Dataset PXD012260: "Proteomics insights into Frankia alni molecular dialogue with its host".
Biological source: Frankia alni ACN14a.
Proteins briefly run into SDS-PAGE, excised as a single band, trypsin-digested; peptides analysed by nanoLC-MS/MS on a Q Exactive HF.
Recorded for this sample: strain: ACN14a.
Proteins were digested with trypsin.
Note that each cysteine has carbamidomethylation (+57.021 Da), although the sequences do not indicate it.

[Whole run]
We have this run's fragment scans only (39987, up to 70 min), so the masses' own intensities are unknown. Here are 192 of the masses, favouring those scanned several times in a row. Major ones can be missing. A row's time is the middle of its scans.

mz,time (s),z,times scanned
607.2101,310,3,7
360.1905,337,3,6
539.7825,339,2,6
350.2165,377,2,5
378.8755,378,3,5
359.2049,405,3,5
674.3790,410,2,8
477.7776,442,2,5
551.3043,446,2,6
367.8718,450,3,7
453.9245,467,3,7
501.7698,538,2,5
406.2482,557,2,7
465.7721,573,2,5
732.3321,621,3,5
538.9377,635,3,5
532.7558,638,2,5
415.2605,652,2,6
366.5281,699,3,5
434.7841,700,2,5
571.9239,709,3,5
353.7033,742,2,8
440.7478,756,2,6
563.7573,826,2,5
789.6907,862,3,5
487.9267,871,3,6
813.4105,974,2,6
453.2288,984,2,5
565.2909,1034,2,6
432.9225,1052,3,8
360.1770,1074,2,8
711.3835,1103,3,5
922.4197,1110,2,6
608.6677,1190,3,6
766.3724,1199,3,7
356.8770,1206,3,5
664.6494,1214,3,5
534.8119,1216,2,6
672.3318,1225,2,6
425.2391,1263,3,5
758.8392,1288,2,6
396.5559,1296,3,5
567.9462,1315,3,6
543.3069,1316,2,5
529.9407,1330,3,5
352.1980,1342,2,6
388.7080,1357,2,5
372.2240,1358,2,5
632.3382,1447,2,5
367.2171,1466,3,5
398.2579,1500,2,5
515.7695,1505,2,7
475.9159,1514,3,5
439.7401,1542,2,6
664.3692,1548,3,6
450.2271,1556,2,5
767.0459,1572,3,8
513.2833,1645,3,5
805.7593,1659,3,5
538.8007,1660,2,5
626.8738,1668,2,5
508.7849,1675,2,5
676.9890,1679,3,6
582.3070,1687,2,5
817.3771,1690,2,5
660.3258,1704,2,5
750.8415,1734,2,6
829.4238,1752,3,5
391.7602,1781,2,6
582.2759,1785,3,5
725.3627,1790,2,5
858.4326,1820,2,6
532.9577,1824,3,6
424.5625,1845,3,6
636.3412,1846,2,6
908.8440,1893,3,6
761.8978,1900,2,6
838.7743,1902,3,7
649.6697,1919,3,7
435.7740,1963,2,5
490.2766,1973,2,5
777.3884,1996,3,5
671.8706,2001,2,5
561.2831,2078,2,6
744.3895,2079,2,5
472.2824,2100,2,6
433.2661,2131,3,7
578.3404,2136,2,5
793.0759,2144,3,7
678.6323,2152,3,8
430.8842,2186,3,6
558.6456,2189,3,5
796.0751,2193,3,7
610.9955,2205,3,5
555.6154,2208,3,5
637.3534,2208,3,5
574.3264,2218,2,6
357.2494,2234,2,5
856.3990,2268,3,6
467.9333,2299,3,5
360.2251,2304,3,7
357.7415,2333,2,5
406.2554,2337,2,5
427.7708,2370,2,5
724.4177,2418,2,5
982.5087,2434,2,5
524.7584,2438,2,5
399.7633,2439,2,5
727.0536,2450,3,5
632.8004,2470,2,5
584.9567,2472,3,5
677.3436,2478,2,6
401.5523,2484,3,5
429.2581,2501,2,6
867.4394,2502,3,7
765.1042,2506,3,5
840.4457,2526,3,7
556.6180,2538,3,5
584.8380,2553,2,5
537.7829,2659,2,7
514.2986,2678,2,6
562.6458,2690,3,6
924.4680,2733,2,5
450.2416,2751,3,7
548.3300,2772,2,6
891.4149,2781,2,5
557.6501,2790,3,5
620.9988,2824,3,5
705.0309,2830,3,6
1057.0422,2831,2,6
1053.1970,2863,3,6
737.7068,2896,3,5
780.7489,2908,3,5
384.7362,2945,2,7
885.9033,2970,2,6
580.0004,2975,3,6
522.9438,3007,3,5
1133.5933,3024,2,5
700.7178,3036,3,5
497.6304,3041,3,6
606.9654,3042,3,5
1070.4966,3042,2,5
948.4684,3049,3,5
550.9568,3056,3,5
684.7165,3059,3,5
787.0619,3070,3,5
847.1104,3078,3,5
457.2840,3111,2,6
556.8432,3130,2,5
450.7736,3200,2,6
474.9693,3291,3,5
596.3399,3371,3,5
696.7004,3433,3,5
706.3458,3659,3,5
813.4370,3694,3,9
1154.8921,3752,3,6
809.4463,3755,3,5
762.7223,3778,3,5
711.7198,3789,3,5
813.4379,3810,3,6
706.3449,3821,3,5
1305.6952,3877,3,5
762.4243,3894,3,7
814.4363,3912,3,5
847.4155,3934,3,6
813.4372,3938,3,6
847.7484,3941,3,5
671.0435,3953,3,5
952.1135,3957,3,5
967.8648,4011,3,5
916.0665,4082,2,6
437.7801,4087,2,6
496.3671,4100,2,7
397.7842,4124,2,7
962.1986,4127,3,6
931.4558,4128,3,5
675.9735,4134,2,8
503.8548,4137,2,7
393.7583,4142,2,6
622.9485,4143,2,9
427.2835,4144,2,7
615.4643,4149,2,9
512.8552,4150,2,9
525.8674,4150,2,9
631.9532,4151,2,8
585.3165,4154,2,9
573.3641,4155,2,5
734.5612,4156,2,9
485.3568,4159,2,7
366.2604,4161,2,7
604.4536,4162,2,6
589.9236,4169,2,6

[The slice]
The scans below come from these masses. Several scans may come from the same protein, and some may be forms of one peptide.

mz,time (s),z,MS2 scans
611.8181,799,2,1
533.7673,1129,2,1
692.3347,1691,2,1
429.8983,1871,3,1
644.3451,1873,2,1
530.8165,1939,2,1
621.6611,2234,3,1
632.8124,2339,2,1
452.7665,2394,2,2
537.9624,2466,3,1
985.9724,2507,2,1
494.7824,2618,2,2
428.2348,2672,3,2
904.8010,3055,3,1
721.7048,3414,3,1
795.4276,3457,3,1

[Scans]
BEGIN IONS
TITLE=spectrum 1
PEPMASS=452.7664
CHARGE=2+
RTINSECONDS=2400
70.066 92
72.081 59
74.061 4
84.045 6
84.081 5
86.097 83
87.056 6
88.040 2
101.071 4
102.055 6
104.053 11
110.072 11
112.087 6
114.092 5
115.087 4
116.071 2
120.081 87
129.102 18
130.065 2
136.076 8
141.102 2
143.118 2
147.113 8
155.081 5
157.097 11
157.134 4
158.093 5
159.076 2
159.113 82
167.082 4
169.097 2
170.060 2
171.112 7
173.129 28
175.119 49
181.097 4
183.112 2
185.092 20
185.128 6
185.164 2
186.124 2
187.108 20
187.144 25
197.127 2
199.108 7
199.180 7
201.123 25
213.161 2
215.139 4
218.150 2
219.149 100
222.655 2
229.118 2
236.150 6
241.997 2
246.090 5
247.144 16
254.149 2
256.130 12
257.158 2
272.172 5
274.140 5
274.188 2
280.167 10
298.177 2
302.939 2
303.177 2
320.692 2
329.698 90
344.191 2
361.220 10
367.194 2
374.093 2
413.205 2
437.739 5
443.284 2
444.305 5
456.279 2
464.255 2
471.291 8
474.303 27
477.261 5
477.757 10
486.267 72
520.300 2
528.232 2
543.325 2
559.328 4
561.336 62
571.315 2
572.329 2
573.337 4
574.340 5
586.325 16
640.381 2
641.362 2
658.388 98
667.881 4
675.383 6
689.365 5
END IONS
Best match: FVPSLSVR
Probability correct: 0.99
From: Phosphoketolase (FRAAL3470, Q0RK45)
Fragment annotation: a2 219.149 | y6 658.388 | immonium P 70.066 | y6(2+) 329.698 | immonium F 120.081 | immonium L/I 86.097 | int. SV-CO 159.113 | y5 561.336 | immonium V 72.081 | y1 175.119 | int. SL-CO 173.129 | y4 474.303 | int. SL 201.123 | int. SV 187.108 | int. PS 185.092 | b2 247.144 | int. PS-CO 157.097 | int. PSL-H2O 280.167 | y3 361.220 | immonium R-NH3 112.087 | y1-NH3 158.093 | int. PS-H2O 167.082 | int. SV-H2O 169.097 | y6-H2O(2+) 320.692 | int. SL-H2O 183.112 | y5-H2O 543.325 | int. PSL 298.177 | y2-NH3 257.158 | y6-H2O 640.381 | y6-NH3 641.362 | int. VP 197.127 | y2 274.188

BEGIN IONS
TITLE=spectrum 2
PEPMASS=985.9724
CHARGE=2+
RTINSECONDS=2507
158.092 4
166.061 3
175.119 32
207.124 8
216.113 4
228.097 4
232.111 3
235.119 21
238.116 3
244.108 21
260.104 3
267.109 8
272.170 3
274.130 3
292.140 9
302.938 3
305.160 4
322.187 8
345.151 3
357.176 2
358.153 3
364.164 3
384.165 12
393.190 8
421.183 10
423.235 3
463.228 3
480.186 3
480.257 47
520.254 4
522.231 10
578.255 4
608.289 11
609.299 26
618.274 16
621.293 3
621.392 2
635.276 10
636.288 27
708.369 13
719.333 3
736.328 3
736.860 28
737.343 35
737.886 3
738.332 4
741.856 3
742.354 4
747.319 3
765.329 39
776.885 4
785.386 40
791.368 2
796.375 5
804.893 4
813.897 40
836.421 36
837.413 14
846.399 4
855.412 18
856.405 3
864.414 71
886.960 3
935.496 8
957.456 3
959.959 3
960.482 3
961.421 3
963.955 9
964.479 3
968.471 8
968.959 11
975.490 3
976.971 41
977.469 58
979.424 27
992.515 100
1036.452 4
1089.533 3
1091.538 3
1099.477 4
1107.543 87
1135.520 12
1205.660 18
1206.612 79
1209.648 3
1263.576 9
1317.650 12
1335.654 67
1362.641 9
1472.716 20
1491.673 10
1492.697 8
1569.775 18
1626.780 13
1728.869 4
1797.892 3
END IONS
Best match: GWTGPHEVDGVQVEGTFR
Probability correct: 0.99
From: Phosphoketolase (FRAAL3470, Q0RK45)
Fragment annotation: y9 992.515 | y10 1107.543 | y11 1206.612 | y12 1335.654 | precursor-NH3(2+) 977.469 | y4 480.257 | precursor-H2O(2+) 976.971 | y14(2+) 785.386 | y15(2+) 813.897 | b7 765.329 | y7 836.421 | b14-H2O(2+) 737.343 | y1 175.119 | y13(2+) 736.860 | b9 979.424 | b6 636.288 | y5 609.299 | int. PH 235.119 | b2 244.108 | y13 1472.716 | y16-H2O(2+) 855.412 | y14 1569.775 | b6-H2O 618.274 | y15 1626.780 | y6 708.369 | b11 1135.520 | b4-H2O 384.165 | y12-H2O 1317.650 | a6 608.289 | b14 1491.673 | int. GPHE 421.183 | int. PHEVDG 635.276 | b12 1263.576 | int. GPH 292.140 | b13 1362.641 | int. PH-CO 207.124 | y8 935.496 | y2 322.187 | int. HE 267.109 | int. TGPH 393.190 | y15-H2O(2+) 804.893 | y2-NH3 305.160 | y1-NH3 158.092 | b10 1036.452 | a2 216.113 | b8-H2O 846.399 | int. PHEVD 578.255 | y3 423.235 | y17(2+) 957.456 | y9-NH3 975.490 | int. PHE 364.164 | y10-H2O 1089.533 | b7-H2O 747.319 | y4-NH3 463.228 | b3 345.151 | b9-H2O 961.421 | int. QVE 357.176

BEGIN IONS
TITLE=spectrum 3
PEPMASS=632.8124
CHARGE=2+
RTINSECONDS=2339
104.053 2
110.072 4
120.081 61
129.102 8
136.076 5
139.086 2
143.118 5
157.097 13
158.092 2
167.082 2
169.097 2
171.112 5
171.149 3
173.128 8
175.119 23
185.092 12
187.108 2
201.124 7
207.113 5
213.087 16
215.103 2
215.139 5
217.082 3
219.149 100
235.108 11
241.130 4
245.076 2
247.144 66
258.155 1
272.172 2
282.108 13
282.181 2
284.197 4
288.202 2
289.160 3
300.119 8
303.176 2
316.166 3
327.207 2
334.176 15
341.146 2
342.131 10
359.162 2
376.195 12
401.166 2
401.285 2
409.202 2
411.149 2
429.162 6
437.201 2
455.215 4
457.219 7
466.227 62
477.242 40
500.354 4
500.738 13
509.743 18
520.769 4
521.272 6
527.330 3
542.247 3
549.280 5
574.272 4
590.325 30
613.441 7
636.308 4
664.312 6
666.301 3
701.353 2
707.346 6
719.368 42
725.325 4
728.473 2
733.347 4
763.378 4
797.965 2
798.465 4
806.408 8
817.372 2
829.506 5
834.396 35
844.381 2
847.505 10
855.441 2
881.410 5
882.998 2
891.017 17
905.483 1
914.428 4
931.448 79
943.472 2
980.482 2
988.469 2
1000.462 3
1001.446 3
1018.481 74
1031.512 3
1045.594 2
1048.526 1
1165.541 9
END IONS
Best match: VFSPDELTSNR
Probability correct: 0.99
From: Phosphoketolase (FRAAL3470, Q0RK45)
Fragment annotation: a2 219.149 | y8 931.448 | y9 1018.481 | b2 247.144 | y8(2+) 466.227 | immonium F 120.081 | y6 719.368 | y4 477.242 | y7 834.396 | y5 590.325 | y1 175.119 | y9(2+) 509.743 | int. PD 213.087 | b3 334.176 | int. SP-CO 157.097 | int. SPD-H2O 282.108 | y9-H2O(2+) 500.738 | int. SP 185.092 | y3 376.195 | int. FS 235.108 | int. PDE 342.131 | y10 1165.541 | int. SPD 300.119 | y8-H2O(2+) 457.219 | int. SPDE 429.162 | int. LT 215.139 | int. FS-CO 207.113 | y10-H2O(2+) 574.272 | int. PDEL 455.215 | y8-NH3 914.428 | y9-H2O 1000.462 | int. DE-CO 217.082 | y9-NH3 1001.446 | y2 289.160 | b3-H2O 316.166 | y1-NH3 158.092 | int. DE 245.076 | y7-NH3 817.372 | y6-H2O 701.353 | int. SP-H2O 167.082

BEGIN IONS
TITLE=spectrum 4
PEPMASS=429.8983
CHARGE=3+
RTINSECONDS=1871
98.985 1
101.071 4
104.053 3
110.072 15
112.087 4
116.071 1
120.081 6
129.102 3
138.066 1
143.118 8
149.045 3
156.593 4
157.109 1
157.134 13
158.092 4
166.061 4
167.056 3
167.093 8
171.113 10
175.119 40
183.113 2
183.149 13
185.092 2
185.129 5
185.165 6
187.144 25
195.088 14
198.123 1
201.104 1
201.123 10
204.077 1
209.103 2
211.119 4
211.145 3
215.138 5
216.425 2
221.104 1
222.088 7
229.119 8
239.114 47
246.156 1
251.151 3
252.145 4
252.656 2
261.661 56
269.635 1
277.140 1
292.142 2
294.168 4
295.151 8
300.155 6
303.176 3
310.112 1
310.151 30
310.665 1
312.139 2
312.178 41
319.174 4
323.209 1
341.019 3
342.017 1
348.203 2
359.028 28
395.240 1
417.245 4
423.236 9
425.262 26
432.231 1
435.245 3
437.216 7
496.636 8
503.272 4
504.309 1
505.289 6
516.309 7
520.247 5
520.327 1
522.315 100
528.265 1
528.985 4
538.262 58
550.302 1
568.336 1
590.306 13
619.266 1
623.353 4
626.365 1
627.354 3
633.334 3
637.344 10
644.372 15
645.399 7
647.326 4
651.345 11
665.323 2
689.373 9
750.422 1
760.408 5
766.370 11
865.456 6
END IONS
Best match: THALDIDPLHR
Probability correct: 0.99
From: Phosphoketolase (FRAAL3470, Q0RK45)
Fragment annotation: y4 522.315 | b5 538.262 | y4(2+) 261.661 | b2 239.114 | y2 312.178 | y1 175.119 | b3 310.151 | y3 425.262 | immonium H 110.072 | int. PL-CO 183.149 | int. AL-CO 157.134 | b6 651.345 | b7 766.370 | y5 637.344 | int. LD-CO 201.123 | b4 423.236 | int. LD 229.119 | y2-NH3 295.151 | int. HALD 437.216 | y4-NH3 505.289 | int. ALD 300.155 | y7 865.456 | int. AL 185.129 | b5-H2O 520.247 | y5(2+) 319.174 | y2-H2O 294.168 | immonium R-NH3 112.087 | a6 623.353 | y2(2+) 156.593 | y1-NH3 158.092 | a2 211.119 | int. PL 211.145 | b6-H2O 633.334 | int. LH 251.151 | int. PLH 348.203 | b3-H2O 292.142 | int. HA 209.103 | b2-H2O 221.104 | b5(2+) 269.635 | a4 395.240 | y1-H2O 157.109 | y5-NH3(2+) 310.665 | y6 750.422

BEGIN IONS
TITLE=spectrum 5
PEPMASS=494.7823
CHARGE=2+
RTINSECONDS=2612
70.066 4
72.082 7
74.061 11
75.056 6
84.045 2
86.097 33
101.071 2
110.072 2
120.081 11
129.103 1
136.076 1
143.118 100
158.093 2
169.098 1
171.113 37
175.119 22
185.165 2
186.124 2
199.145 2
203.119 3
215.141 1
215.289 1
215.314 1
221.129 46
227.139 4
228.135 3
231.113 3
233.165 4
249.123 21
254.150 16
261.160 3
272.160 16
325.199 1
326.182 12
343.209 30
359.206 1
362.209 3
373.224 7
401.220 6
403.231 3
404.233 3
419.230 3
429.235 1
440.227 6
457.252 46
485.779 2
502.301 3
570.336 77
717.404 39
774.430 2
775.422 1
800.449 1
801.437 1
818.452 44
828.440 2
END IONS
Best match: GITFLNPAR
Probability correct: 0.99
From: Phosphoketolase (FRAAL3470, Q0RK45)
Fragment annotation: a2 143.118 | y5 570.336 | int. TF-CO 221.129 | y4 457.252 | y7 818.452 | y6 717.404 | b2 171.113 | immonium L/I 86.097 | y3 343.209 | y1 175.119 | int. TF 249.123 | b3 272.160 | b3-H2O 254.150 | y3-NH3 326.182 | immonium F 120.081 | immonium T 74.061 | y4-NH3 440.227 | b4-H2O 401.220 | int. FL-CO 233.165 | immonium P 70.066 | int. ITF 362.209 | int. TF-H2O 231.113 | int. FL 261.160 | int. LN 228.135 | b4 419.230 | y1-NH3 158.093 | precursor-H2O(2+) 485.779 | int. PA 169.098 | y6(2+) 359.206 | y7-H2O 800.449 | y3-H2O 325.199 | int. IT 215.141

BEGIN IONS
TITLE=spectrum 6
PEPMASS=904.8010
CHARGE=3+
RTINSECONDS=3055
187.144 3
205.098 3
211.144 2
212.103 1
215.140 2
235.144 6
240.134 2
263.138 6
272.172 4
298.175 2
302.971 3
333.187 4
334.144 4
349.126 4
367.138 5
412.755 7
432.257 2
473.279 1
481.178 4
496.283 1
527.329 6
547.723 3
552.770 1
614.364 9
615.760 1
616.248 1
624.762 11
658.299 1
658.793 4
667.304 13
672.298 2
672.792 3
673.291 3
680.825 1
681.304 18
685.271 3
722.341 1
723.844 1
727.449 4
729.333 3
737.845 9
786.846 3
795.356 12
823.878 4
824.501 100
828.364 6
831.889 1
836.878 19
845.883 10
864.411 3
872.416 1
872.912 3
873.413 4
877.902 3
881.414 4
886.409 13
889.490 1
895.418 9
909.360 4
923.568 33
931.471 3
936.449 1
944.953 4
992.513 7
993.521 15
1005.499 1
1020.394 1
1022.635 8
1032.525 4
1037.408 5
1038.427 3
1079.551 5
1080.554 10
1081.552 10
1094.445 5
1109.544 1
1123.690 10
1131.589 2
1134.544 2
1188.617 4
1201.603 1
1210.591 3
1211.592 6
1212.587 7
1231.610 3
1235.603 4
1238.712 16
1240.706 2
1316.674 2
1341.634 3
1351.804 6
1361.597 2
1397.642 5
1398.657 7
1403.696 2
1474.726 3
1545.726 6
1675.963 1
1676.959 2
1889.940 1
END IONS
Best match: NDHNGFSHQGPGLIDTVVPLSPGVVR
Probability correct: 0.99
From: Phosphoketolase (FRAAL3470, Q0RK45)
Fragment annotation: y8 824.501 | y9 923.568 | b16-H2O(2+) 836.878 | b13(2+) 681.304 | y12 1238.712 | b17-H2O(2+) 886.409 | b15(2+) 795.356 | b12(2+) 624.762 | y11 1123.690 | b16(2+) 845.883 | b17(2+) 895.418 | b14(2+) 737.845 | y6 614.364 | y10 1022.635 | y8(2+) 412.755 | y5 527.329 | b24-NH3(2+) 1211.592 | y13 1351.804 | b3 367.138 | b9 1037.408 | b10 1094.445 | b18(2+) 944.953 | y7 727.449 | b3-H2O 349.126 | b4 481.178 | b8 909.360 | b10(2+) 547.723 | b13-NH3(2+) M+1 673.291 | b13-NH3(2+) 672.792 | b6 685.271 | b14-NH3(2+) 729.333 | b15-NH3(2+) 786.846 | int. GF 205.098 | b13-H2O(2+) 672.298 | b13 1361.597 | int. PL 211.144 | int. PLS 298.175 | b12-NH3(2+) 616.248 | b18-NH3(2+) 936.449 | y17 1675.963 | b12-H2O(2+) 615.760 | b9-NH3 1020.394 | int. GPG 212.103
Probable co-eluting peptide: VYFGEMSPNYSVVGTR, charge 2, m/z 903.43; its peaks: b2 263.138 | y3 333.187 | y4 432.257 | y9 992.513 | y10 1079.551 | y11 1210.591

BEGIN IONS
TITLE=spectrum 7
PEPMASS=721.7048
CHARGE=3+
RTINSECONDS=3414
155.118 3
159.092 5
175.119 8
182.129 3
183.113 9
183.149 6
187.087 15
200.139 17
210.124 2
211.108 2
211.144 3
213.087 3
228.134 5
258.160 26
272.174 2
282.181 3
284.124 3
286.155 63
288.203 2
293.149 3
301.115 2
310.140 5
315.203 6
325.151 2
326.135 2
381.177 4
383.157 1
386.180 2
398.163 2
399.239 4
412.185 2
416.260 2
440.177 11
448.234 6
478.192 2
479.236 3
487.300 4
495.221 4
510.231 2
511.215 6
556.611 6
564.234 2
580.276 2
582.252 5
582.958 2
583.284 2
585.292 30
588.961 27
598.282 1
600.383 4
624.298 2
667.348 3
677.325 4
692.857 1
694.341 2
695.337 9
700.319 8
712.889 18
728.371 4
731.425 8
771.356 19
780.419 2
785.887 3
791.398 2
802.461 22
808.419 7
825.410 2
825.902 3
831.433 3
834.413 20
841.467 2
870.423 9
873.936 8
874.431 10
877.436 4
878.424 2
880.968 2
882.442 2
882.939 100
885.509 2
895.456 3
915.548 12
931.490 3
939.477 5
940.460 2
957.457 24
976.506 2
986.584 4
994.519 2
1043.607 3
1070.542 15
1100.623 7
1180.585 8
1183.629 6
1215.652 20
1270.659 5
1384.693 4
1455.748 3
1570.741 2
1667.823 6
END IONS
Best match: VWLPPDANSLLSVADHCLR
Probability correct: 0.99
From: Phosphoketolase (FRAAL3470, Q0RK45)
Fragment annotation: y16(2+) 882.939 | b2 286.155 | y4 585.292 | y16(3+) 588.961 | a2 258.160 | y8 957.457 | y15(2+) 834.413 | y6 771.356 | y9 1070.542 | y16-NH3(2+) 874.431 | y7 870.423 | y1 175.119 | y5 700.319 | y16-H2O(2+) 873.936 | y10 1183.629 | y15 1667.823 | int. LP-CO 183.149 | y3 448.234 | y17(2+) 939.477 | int. PPD 310.140 | int. PPDANS 582.252 | y11 1270.659 | immonium W 159.092 | b3 399.239 | y12 1384.693 | int. PPDAN 495.221 | y13(2+) 728.371 | int. PPDA 381.177 | int. LP 211.144 | y13 1455.748 | y14(2+) 785.887 | y4(2+) 293.149 | y8(2+) 479.236 | int. PD 213.087 | y15-NH3(2+) 825.902 | int. PDA 284.124 | y15-H2O(2+) 825.410 | y6(2+) 386.180 | int. DAN 301.115 | y2 288.203 | y12(2+) 692.857 | int. PDANSL 598.282

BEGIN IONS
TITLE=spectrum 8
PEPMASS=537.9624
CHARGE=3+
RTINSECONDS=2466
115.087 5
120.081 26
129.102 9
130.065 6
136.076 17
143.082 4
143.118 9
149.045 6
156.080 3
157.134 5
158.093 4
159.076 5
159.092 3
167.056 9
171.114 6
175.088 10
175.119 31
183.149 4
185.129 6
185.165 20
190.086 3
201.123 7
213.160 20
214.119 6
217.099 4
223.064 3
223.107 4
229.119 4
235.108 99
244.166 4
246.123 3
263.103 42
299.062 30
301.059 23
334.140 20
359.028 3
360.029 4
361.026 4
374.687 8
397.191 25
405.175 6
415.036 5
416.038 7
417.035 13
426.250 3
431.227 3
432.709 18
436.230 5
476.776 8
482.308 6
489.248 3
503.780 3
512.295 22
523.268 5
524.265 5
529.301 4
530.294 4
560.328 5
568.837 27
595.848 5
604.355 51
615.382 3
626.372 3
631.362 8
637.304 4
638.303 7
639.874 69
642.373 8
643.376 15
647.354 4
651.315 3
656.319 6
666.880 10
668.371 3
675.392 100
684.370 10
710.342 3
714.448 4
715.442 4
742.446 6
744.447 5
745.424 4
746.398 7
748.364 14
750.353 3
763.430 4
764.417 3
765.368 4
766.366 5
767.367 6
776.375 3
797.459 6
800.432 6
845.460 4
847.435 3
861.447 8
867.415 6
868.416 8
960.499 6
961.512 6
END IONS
Best match: DFAAALATAHQAIRR
Probability correct: 0.99
From: Phosphoketolase (FRAAL3470, Q0RK45)
Fragment annotation: y13(2+) 675.392 | a2 235.108 | y12(2+) 639.874 | y11(2+) 604.355 | b2 263.103 | y1 175.119 | y10(2+) 568.837 | immonium F 120.081 | y9(2+) 512.295 | b3 334.140 | y13-NH3(2+) 666.880 | y12-NH3(2+) 631.362 | y8(2+) 476.776 | int. AAA 214.119 | int. AL 185.129 | b4 405.175 | int. AA-CO 115.087 | int. AL-CO 157.134 | y11-NH3(2+) 595.848 | y10-NH3(2+) 560.328 | int. AA 143.082 | y6-NH3 763.430 | y1-NH3 158.093 | y7(2+) 426.250 | y9-NH3(2+) 503.780 | y5-NH3 626.372

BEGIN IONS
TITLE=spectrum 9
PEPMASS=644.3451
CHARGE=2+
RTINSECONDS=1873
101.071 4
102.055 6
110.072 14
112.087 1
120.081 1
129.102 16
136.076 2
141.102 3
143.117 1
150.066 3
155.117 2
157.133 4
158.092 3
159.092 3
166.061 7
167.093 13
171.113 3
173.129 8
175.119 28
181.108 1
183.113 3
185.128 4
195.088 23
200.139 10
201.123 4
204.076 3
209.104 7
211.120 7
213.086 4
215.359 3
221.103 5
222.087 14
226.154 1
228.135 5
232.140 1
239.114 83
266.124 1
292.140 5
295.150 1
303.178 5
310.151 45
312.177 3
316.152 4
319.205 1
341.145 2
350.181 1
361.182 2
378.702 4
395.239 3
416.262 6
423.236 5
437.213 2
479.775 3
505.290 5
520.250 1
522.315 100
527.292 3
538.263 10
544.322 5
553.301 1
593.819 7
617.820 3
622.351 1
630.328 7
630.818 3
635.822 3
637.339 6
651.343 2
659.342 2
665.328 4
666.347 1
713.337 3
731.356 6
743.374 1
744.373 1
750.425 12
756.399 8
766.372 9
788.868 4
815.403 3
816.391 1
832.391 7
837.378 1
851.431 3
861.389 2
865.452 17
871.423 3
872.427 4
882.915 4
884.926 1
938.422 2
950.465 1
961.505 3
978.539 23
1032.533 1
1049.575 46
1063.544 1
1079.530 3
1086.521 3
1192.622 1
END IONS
Same neutral mass as scan 4, at another charge and at about the same time. Shared peaks include scan 4's b6, b7, y1, y2, y4, y5, y6 and y7.
Best match: THALDIDPLHR
Probability correct: 0.99
From: Phosphoketolase (FRAAL3470, Q0RK45)
Fragment annotation: y4 522.315 | b2 239.114 | y9 1049.575 | b3 310.151 | y1 175.119 | y8 978.539 | y7 865.452 | immonium H 110.072 | y6 750.425 | b5 538.263 | b7 766.372 | int. HA 209.104 | y10(2+) 593.819 | a2 211.120 | y5 637.339 | b3-H2O 292.140 | b4 423.236 | y4-NH3 505.290 | b2-H2O 221.103 | int. DP 213.086 | int. AL-CO 157.133 | int. AL 185.128 | y1-NH3 158.092 | y2 312.177 | a4 395.239 | y8-NH3 961.505 | int. HALD 437.213 | b6 651.343 | y2-NH3 295.150 | immonium R-NH3 112.087 | b5-H2O 520.250 | int. HA-CO 181.108

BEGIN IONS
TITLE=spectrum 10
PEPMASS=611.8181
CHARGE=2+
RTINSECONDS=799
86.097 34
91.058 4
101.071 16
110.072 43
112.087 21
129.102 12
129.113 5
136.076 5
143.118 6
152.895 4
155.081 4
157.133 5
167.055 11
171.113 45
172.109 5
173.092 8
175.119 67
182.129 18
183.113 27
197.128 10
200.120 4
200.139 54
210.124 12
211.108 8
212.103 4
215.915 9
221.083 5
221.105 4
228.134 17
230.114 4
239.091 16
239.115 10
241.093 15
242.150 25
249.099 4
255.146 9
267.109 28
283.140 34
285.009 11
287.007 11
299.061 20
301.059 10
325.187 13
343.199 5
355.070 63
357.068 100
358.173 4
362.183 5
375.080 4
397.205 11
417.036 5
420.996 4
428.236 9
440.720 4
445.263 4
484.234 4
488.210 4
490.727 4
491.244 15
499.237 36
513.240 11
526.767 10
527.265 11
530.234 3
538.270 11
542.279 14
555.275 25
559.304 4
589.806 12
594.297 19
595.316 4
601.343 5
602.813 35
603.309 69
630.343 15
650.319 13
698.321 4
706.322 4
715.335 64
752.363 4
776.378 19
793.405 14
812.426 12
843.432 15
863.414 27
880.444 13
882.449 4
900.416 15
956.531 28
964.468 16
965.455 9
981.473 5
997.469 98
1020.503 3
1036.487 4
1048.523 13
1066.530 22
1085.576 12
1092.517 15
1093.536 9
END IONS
Best match: LGATSYANGGRR
Probability correct: 0.99
From: Phosphoketolase (FRAAL3470, Q0RK45)
Fragment annotation: precursor-NH3(2+) 603.309 | y1 175.119 | b2 171.113 | precursor-H2O(2+) 602.813 | immonium L/I 86.097 | y8-NH3 863.414 | y11(2+) 555.275 | b3 242.150 | immonium R-NH3 112.087 | y7-NH3 776.378 | y9-NH3 964.468 | y11-NH3 1092.517 | y9(2+) 491.244 | y6 630.343 | y5-NH3 542.279 | y7 793.405 | y8 880.444 | b4-H2O 325.187 | b11 1048.523 | y7(2+) 397.205 | y10(2+) M+1 527.265 | y10(2+) 526.767 | y4-NH3 428.236 | a2 143.118 | y9 981.473 | b4 343.199 | immonium R 129.113 | immonium Y 136.076 | y8(2+) 440.720 | int. GAT 230.114 | int. GAT-H2O 212.103 | y4 445.263 | y5 559.304

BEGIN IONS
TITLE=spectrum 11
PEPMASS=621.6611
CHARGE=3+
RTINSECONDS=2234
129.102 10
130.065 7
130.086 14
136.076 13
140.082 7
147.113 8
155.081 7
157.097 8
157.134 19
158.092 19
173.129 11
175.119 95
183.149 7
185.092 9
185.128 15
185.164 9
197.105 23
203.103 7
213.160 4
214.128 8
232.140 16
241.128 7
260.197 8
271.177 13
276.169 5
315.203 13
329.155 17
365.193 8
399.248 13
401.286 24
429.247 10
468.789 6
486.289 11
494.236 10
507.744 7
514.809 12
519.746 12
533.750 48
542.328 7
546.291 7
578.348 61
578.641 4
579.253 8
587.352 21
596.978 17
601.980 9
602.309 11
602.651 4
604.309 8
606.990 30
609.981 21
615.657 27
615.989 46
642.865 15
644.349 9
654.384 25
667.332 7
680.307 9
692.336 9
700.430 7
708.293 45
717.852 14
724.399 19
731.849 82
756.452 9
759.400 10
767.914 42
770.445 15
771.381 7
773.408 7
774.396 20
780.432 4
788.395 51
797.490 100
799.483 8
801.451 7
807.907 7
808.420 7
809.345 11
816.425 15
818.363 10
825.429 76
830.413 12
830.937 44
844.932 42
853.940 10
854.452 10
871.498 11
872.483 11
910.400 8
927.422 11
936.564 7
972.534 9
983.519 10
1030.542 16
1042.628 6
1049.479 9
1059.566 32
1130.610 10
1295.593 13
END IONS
Best match: GRDSYETTRPLGELLR
Probability correct: 0.99
From: Phosphoketolase (FRAAL3470, Q0RK45)
Fragment annotation: y7 797.490 | y1 175.119 | b13(2+) 731.849 | y14(2+) 825.429 | y10(2+) 578.348 | b14(2+) 788.395 | b9(2+) 533.750 | precursor-NH3(3+) 615.989 | b6 708.293 | y13(2+) 767.914 | b15(2+) 844.932 | precursor-H2O(3+) 615.657 | y3 401.286 | b2-NH3 197.105 | y5 587.352 | y12(2+) 724.399 | y1-NH3 158.092 | b3 329.155 | y11(2+) 642.865 | y14-H2O(2+) 816.425 | immonium Y 136.076 | y2-NH3 271.177 | y7(2+) 399.248 | b7 809.345 | y13-NH3(2+) 759.400 | int. TT-H2O 185.092 | b9-NH3 1049.479 | b5 579.253 | b2 214.128 | b8 910.400 | y6 700.430 | y8-NH3 936.564 | b12(2+) 667.332 | int. TT 203.103 | y8-NH3(2+) 468.789 | y15(3+) 602.651

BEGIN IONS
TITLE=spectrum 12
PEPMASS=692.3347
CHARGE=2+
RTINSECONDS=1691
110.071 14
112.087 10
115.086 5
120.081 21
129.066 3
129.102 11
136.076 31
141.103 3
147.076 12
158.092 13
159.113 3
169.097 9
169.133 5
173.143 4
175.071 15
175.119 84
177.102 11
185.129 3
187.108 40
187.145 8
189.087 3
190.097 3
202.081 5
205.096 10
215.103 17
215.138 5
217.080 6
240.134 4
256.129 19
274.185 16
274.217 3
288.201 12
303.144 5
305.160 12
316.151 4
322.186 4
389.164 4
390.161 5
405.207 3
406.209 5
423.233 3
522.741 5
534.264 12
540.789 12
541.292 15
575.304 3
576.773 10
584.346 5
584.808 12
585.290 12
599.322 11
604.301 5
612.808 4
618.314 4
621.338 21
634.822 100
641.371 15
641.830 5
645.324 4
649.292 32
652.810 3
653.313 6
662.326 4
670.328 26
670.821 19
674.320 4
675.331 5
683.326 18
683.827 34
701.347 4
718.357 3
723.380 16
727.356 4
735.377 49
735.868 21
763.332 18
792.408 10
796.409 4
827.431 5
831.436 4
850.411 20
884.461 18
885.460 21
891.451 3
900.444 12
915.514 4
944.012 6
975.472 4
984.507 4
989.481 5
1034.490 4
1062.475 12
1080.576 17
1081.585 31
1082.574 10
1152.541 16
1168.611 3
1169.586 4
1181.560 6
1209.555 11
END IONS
Best match: DVYRDNPTTFR
Probability correct: 0.99
From: Phosphoketolase (FRAAL3470, Q0RK45)
Fragment annotation: y10(2+) 634.822 | y1 175.119 | y6 735.377 | a2 187.108 | precursor-NH3(2+) 683.827 | b5 649.292 | immonium Y 136.076 | y5 621.338 | immonium F 120.081 | y7 850.411 | precursor-H2O(2+) 683.326 | b6 763.332 | b2 215.103 | y9-NH3 1152.541 | y1-NH3 158.092 | y9(2+) 585.290 | y2-NH3 305.160 | b4 534.264 | b9 1062.475 | b10 1209.555 | immonium R-NH3 112.087 | y9-NH3(2+) 576.773 | a10 1181.560 | y8-NH3 989.481 | y5-NH3 604.301 | y3-NH3 406.209 | b9-H2O(2+) 522.741 | y9 1169.586 | a9 1034.490 | b5-H2O(2+) 316.151 | y2 322.186 | y6-NH3 718.357 | y3 423.233
Probable co-eluting peptide: SSVDTITSNSPVGGEGPPSKR, charge 3, m/z 691.35; its peaks: b2 175.071 | b4 389.164 | y6 641.371 | y8 827.431 | y9 884.461 | y11 1080.576

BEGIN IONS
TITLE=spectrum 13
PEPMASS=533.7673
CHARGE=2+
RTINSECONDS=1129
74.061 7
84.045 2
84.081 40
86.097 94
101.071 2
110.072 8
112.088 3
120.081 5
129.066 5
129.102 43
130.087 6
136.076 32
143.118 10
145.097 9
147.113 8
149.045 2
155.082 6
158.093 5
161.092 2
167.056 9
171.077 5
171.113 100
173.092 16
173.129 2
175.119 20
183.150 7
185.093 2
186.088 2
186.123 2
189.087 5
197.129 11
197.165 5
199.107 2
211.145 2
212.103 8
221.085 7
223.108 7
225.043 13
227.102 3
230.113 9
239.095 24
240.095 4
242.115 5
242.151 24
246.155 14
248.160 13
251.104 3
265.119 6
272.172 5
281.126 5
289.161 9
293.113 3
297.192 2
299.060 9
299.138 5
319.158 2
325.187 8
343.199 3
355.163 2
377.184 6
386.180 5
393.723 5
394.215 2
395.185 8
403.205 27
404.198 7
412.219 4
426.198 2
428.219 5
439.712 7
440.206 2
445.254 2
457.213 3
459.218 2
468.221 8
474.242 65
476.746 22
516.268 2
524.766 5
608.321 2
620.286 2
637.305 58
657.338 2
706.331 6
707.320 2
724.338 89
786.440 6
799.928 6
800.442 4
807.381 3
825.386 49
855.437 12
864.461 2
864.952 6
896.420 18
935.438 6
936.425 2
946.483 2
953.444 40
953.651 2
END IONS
Against scan 10, the neutral mass is about 156.10 Da lighter. The peaks in common include that scan's b2, b3, b4 and y1. Shifted by that mass, divided by the ion's charge: scan 10's y4 to 289.161 (y3 here), y5 to 403.205 (y4 here), y6 to 474.242 (y5 here), y7 to 637.305 (y6 here), y7(2+) to 319.158 (y6(2+) here).
Best match: LGATSYANGGR
Probability correct: 0.99
From: Phosphoketolase (FRAAL3470, Q0RK45)
Fragment annotation: b2 171.113 | immonium L/I 86.097 | y7 724.338 | y5 474.242 | y6 637.305 | y8 825.386 | y10 953.444 | immonium Y 136.076 | y4 403.205 | b3 242.151 | y1 175.119 | y9 896.420 | int. AT 173.092 | a2 143.118 | y3 289.161 | int. AT-CO 145.097 | int. GAT 230.113 | y10-H2O(2+) 468.221 | int. GAT-H2O 212.103 | b4-H2O 325.187 | immonium T 74.061 | y9-H2O(2+) 439.712 | int. SY-CO 223.108 | int. AT-H2O 155.082 | y10-H2O 935.438 | y7-H2O 706.331 | int. GA 129.066 | y1-NH3 158.093 | int. TS 189.087 | int. TS-H2O 171.077 | precursor-H2O(2+) 524.766 | y4-NH3 386.180 | b5-H2O 412.219 | immonium R-NH3 112.088 | y5-NH3 457.213 | y8-H2O 807.381 | b4 343.199 | int. SY 251.104 | y10-NH3 936.425 | y9-NH3(2+) 440.206 | int. TS-CO 161.092 | y6(2+) 319.158 | int. GA-CO 101.071 | int. AN 186.088

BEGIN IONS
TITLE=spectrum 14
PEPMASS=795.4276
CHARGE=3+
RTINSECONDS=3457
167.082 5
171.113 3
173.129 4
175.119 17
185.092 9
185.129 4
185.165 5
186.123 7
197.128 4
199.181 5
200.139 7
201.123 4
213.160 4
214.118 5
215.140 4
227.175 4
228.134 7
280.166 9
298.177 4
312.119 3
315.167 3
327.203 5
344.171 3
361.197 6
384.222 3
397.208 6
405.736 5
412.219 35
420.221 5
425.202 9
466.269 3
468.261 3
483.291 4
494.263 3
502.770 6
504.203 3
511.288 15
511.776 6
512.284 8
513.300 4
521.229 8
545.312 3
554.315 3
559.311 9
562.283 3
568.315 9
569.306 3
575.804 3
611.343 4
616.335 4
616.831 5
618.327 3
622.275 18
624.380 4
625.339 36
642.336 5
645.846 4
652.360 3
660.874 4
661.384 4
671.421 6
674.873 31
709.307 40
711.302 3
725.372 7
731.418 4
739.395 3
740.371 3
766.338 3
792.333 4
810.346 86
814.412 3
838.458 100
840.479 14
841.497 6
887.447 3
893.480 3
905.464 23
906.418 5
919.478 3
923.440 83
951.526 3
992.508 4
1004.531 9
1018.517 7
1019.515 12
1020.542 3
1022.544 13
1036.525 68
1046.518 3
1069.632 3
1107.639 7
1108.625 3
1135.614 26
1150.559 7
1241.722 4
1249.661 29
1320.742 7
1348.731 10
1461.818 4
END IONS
Best match: LGWREPVPSLNVLLTSTCWR
Probability correct: 0.90
From: Phosphoketolase (FRAAL3470, Q0RK45)
Fragment annotation: b7 838.458 | y6 810.346 | y7 923.440 | y8 1036.525 | y5 709.307 | b11(2+) 625.339 | int. PSLN 412.219 | b12(2+) 674.873 | b11 1249.661 | b10 1135.614 | y4 622.275 | y1 175.119 | int. PSLNV 511.288 | b9 1022.544 | b12 1348.731 | b10-H2O(2+) 559.311 | int. PSL-H2O 280.166 | b9-H2O 1004.531 | b10(2+) 568.315 | int. PS 185.092 | y3 521.229 | int. LN 228.134 | y12(2+) 725.372 | int. NV-CO 186.123 | y8-H2O 1018.517 | int. LN-CO 200.139 | a12 1320.742 | b9-H2O(2+) 502.770 | b9(2+) 511.776 | y2 361.197 | b5 642.336 | int. LNV 327.203 | int. LL-CO 199.181 | y7-NH3 906.418 | int. PS-H2O 167.082 | int. VL-CO 185.165 | int. NV 214.118 | b11-NH3(2+) 616.831 | int. PSL 298.177 | int. SL 201.123 | b13(2+) 731.418 | int. PV 197.128 | int. VL 213.160 | int. SL-CO 173.129 | int. LT 215.140 | int. LL 227.175 | b11-H2O(2+) 616.335 | b13 1461.818 | b4 513.300 | b8(2+) 468.261 | b2 171.113 | y3-NH3 504.203 | b6 739.395 | y2-NH3 344.171 | int. SLN 315.167

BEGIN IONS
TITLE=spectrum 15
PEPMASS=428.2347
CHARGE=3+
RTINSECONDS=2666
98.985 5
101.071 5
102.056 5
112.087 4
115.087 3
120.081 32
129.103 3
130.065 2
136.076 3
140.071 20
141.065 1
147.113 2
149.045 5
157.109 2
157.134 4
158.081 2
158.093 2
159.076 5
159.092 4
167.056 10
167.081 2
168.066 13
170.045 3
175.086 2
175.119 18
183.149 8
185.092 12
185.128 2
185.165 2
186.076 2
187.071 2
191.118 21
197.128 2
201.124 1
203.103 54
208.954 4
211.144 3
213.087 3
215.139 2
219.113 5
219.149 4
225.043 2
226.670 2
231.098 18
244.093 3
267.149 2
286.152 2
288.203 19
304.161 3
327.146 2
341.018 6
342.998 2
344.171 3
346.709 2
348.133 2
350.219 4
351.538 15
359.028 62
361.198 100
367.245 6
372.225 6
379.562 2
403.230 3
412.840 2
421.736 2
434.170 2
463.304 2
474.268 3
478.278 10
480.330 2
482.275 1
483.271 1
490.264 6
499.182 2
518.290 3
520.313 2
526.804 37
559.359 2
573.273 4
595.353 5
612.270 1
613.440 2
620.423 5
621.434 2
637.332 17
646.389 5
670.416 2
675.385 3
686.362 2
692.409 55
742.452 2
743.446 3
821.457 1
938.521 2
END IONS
Best match: TEPLRLPDWR
Probability correct: 0.99
From: Phosphoketolase (FRAAL3470, Q0RK45)
Fragment annotation: y2 361.198 | b6-H2O 692.409 | a2 203.103 | y8(2+) 526.804 | b2 231.098 | y1 175.119 | y8(3+) 351.538 | y7(2+) 478.278 | int. PL-CO 183.149 | int. PLR 367.245 | immonium E 102.056 | immonium R-NH3 112.087 | immonium W 159.092 | y4 573.273 | y2-NH3 344.171 | int. PL 211.144 | y8-NH3(2+) 518.290 | b2-H2O 213.087 | b6-H2O(2+) 346.709 | y1-NH3 158.093 | int. PLRL 480.330 | y5 686.362 | y7-NH3 938.521 | y6(2+) 421.736 | y1-H2O 157.109 | int. RLPD 482.275

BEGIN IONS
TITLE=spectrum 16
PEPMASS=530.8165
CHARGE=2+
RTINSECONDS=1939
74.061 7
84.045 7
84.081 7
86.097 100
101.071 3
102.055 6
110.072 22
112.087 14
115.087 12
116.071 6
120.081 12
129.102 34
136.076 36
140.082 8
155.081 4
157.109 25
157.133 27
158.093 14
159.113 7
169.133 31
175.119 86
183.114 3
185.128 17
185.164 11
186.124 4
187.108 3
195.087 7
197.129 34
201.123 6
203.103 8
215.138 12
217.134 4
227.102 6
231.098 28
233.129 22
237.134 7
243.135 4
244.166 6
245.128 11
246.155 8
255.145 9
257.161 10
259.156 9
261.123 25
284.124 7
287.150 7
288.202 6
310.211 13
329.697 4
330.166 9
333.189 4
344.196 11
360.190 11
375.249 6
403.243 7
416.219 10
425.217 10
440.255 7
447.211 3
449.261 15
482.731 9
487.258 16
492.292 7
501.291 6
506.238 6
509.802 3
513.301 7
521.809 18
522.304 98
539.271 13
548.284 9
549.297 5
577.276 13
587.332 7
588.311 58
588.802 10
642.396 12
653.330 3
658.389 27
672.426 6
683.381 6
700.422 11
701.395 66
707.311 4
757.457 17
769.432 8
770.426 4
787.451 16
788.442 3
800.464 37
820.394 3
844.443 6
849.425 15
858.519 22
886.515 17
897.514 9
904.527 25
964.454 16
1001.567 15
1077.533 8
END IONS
Against scan 1, the neutral mass is about 156.10 Da heavier. Shared peaks include scan 1's y1, y6 and y6(2+). Moved by the same mass: that scan's b2 to 403.243 (b3 here).
Best match: RFVPSLSVR
Probability correct: 0.99
From: Phosphoketolase (FRAAL3470, Q0RK45)
Fragment annotation: immonium L/I 86.097 | precursor-NH3(2+) 522.304 | y1 175.119 | y6 658.389 | y1-H2O 157.109 | y8 904.527 | a8 858.519 | precursor-H2O(2+) 521.809 | b8 886.515 | y7 757.457 | b7 787.451 | immonium R-NH3 112.087 | y1-NH3 158.093 | immonium F 120.081 | y3-NH3 344.196 | b6 700.422 | y2-NH3 257.161 | b7-H2O 769.432 | b5 587.332 | b2-NH3 287.150 | b3 403.243 | a3 375.249 | b6-NH3 683.381 | b7-NH3 770.426 | y6(2+) 329.697
Probable co-eluting peptide: LATEVLDGSKAEMAR, charge 3, m/z 530.94; its peaks: b2 185.128 | y2 246.155 | y4 506.238 | y5 577.276 | y8 849.425 | y9 964.454 | y10 1077.533

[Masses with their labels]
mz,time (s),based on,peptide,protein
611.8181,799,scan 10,LGATSYANGGRR,Phosphoketolase (Q0RK45)
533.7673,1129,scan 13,LGATSYANGGR,Phosphoketolase (Q0RK45)
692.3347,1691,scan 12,DVYRDNPTTFR,Phosphoketolase (Q0RK45)
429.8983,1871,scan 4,THALDIDPLHR,Phosphoketolase (Q0RK45)
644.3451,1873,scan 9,THALDIDPLHR,Phosphoketolase (Q0RK45)
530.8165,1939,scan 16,RFVPSLSVR,Phosphoketolase (Q0RK45)
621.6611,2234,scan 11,GRDSYETTRPLGELLR,Phosphoketolase (Q0RK45)
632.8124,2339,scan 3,VFSPDELTSNR,Phosphoketolase (Q0RK45)
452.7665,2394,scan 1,FVPSLSVR,Phosphoketolase (Q0RK45)
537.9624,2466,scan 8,DFAAALATAHQAIRR,Phosphoketolase (Q0RK45)
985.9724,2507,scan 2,GWTGPHEVDGVQVEGTFR,Phosphoketolase (Q0RK45)
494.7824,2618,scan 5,GITFLNPAR,Phosphoketolase (Q0RK45)
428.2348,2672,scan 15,TEPLRLPDWR,Phosphoketolase (Q0RK45)
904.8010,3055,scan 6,NDHNGFSHQGPGLIDTVVPLSPGVVR,Phosphoketolase (Q0RK45)
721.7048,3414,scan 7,VWLPPDANSLLSVADHCLR,Phosphoketolase (Q0RK45)
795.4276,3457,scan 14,LGWREPVPSLNVLLTSTCWR,Phosphoketolase (Q0RK45)

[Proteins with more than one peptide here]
- Scans 1, 2, 3, 4, 5, 6, 7, 8, 9, 10, 11, 12, 13, 14, 15 and 16: 15 peptides of Phosphoketolase (FRAAL3470, Q0RK45). These scans cover residues 207-215, 269-283, 311-328, 381-451, 532-596 and 668-676 of its 822 residues.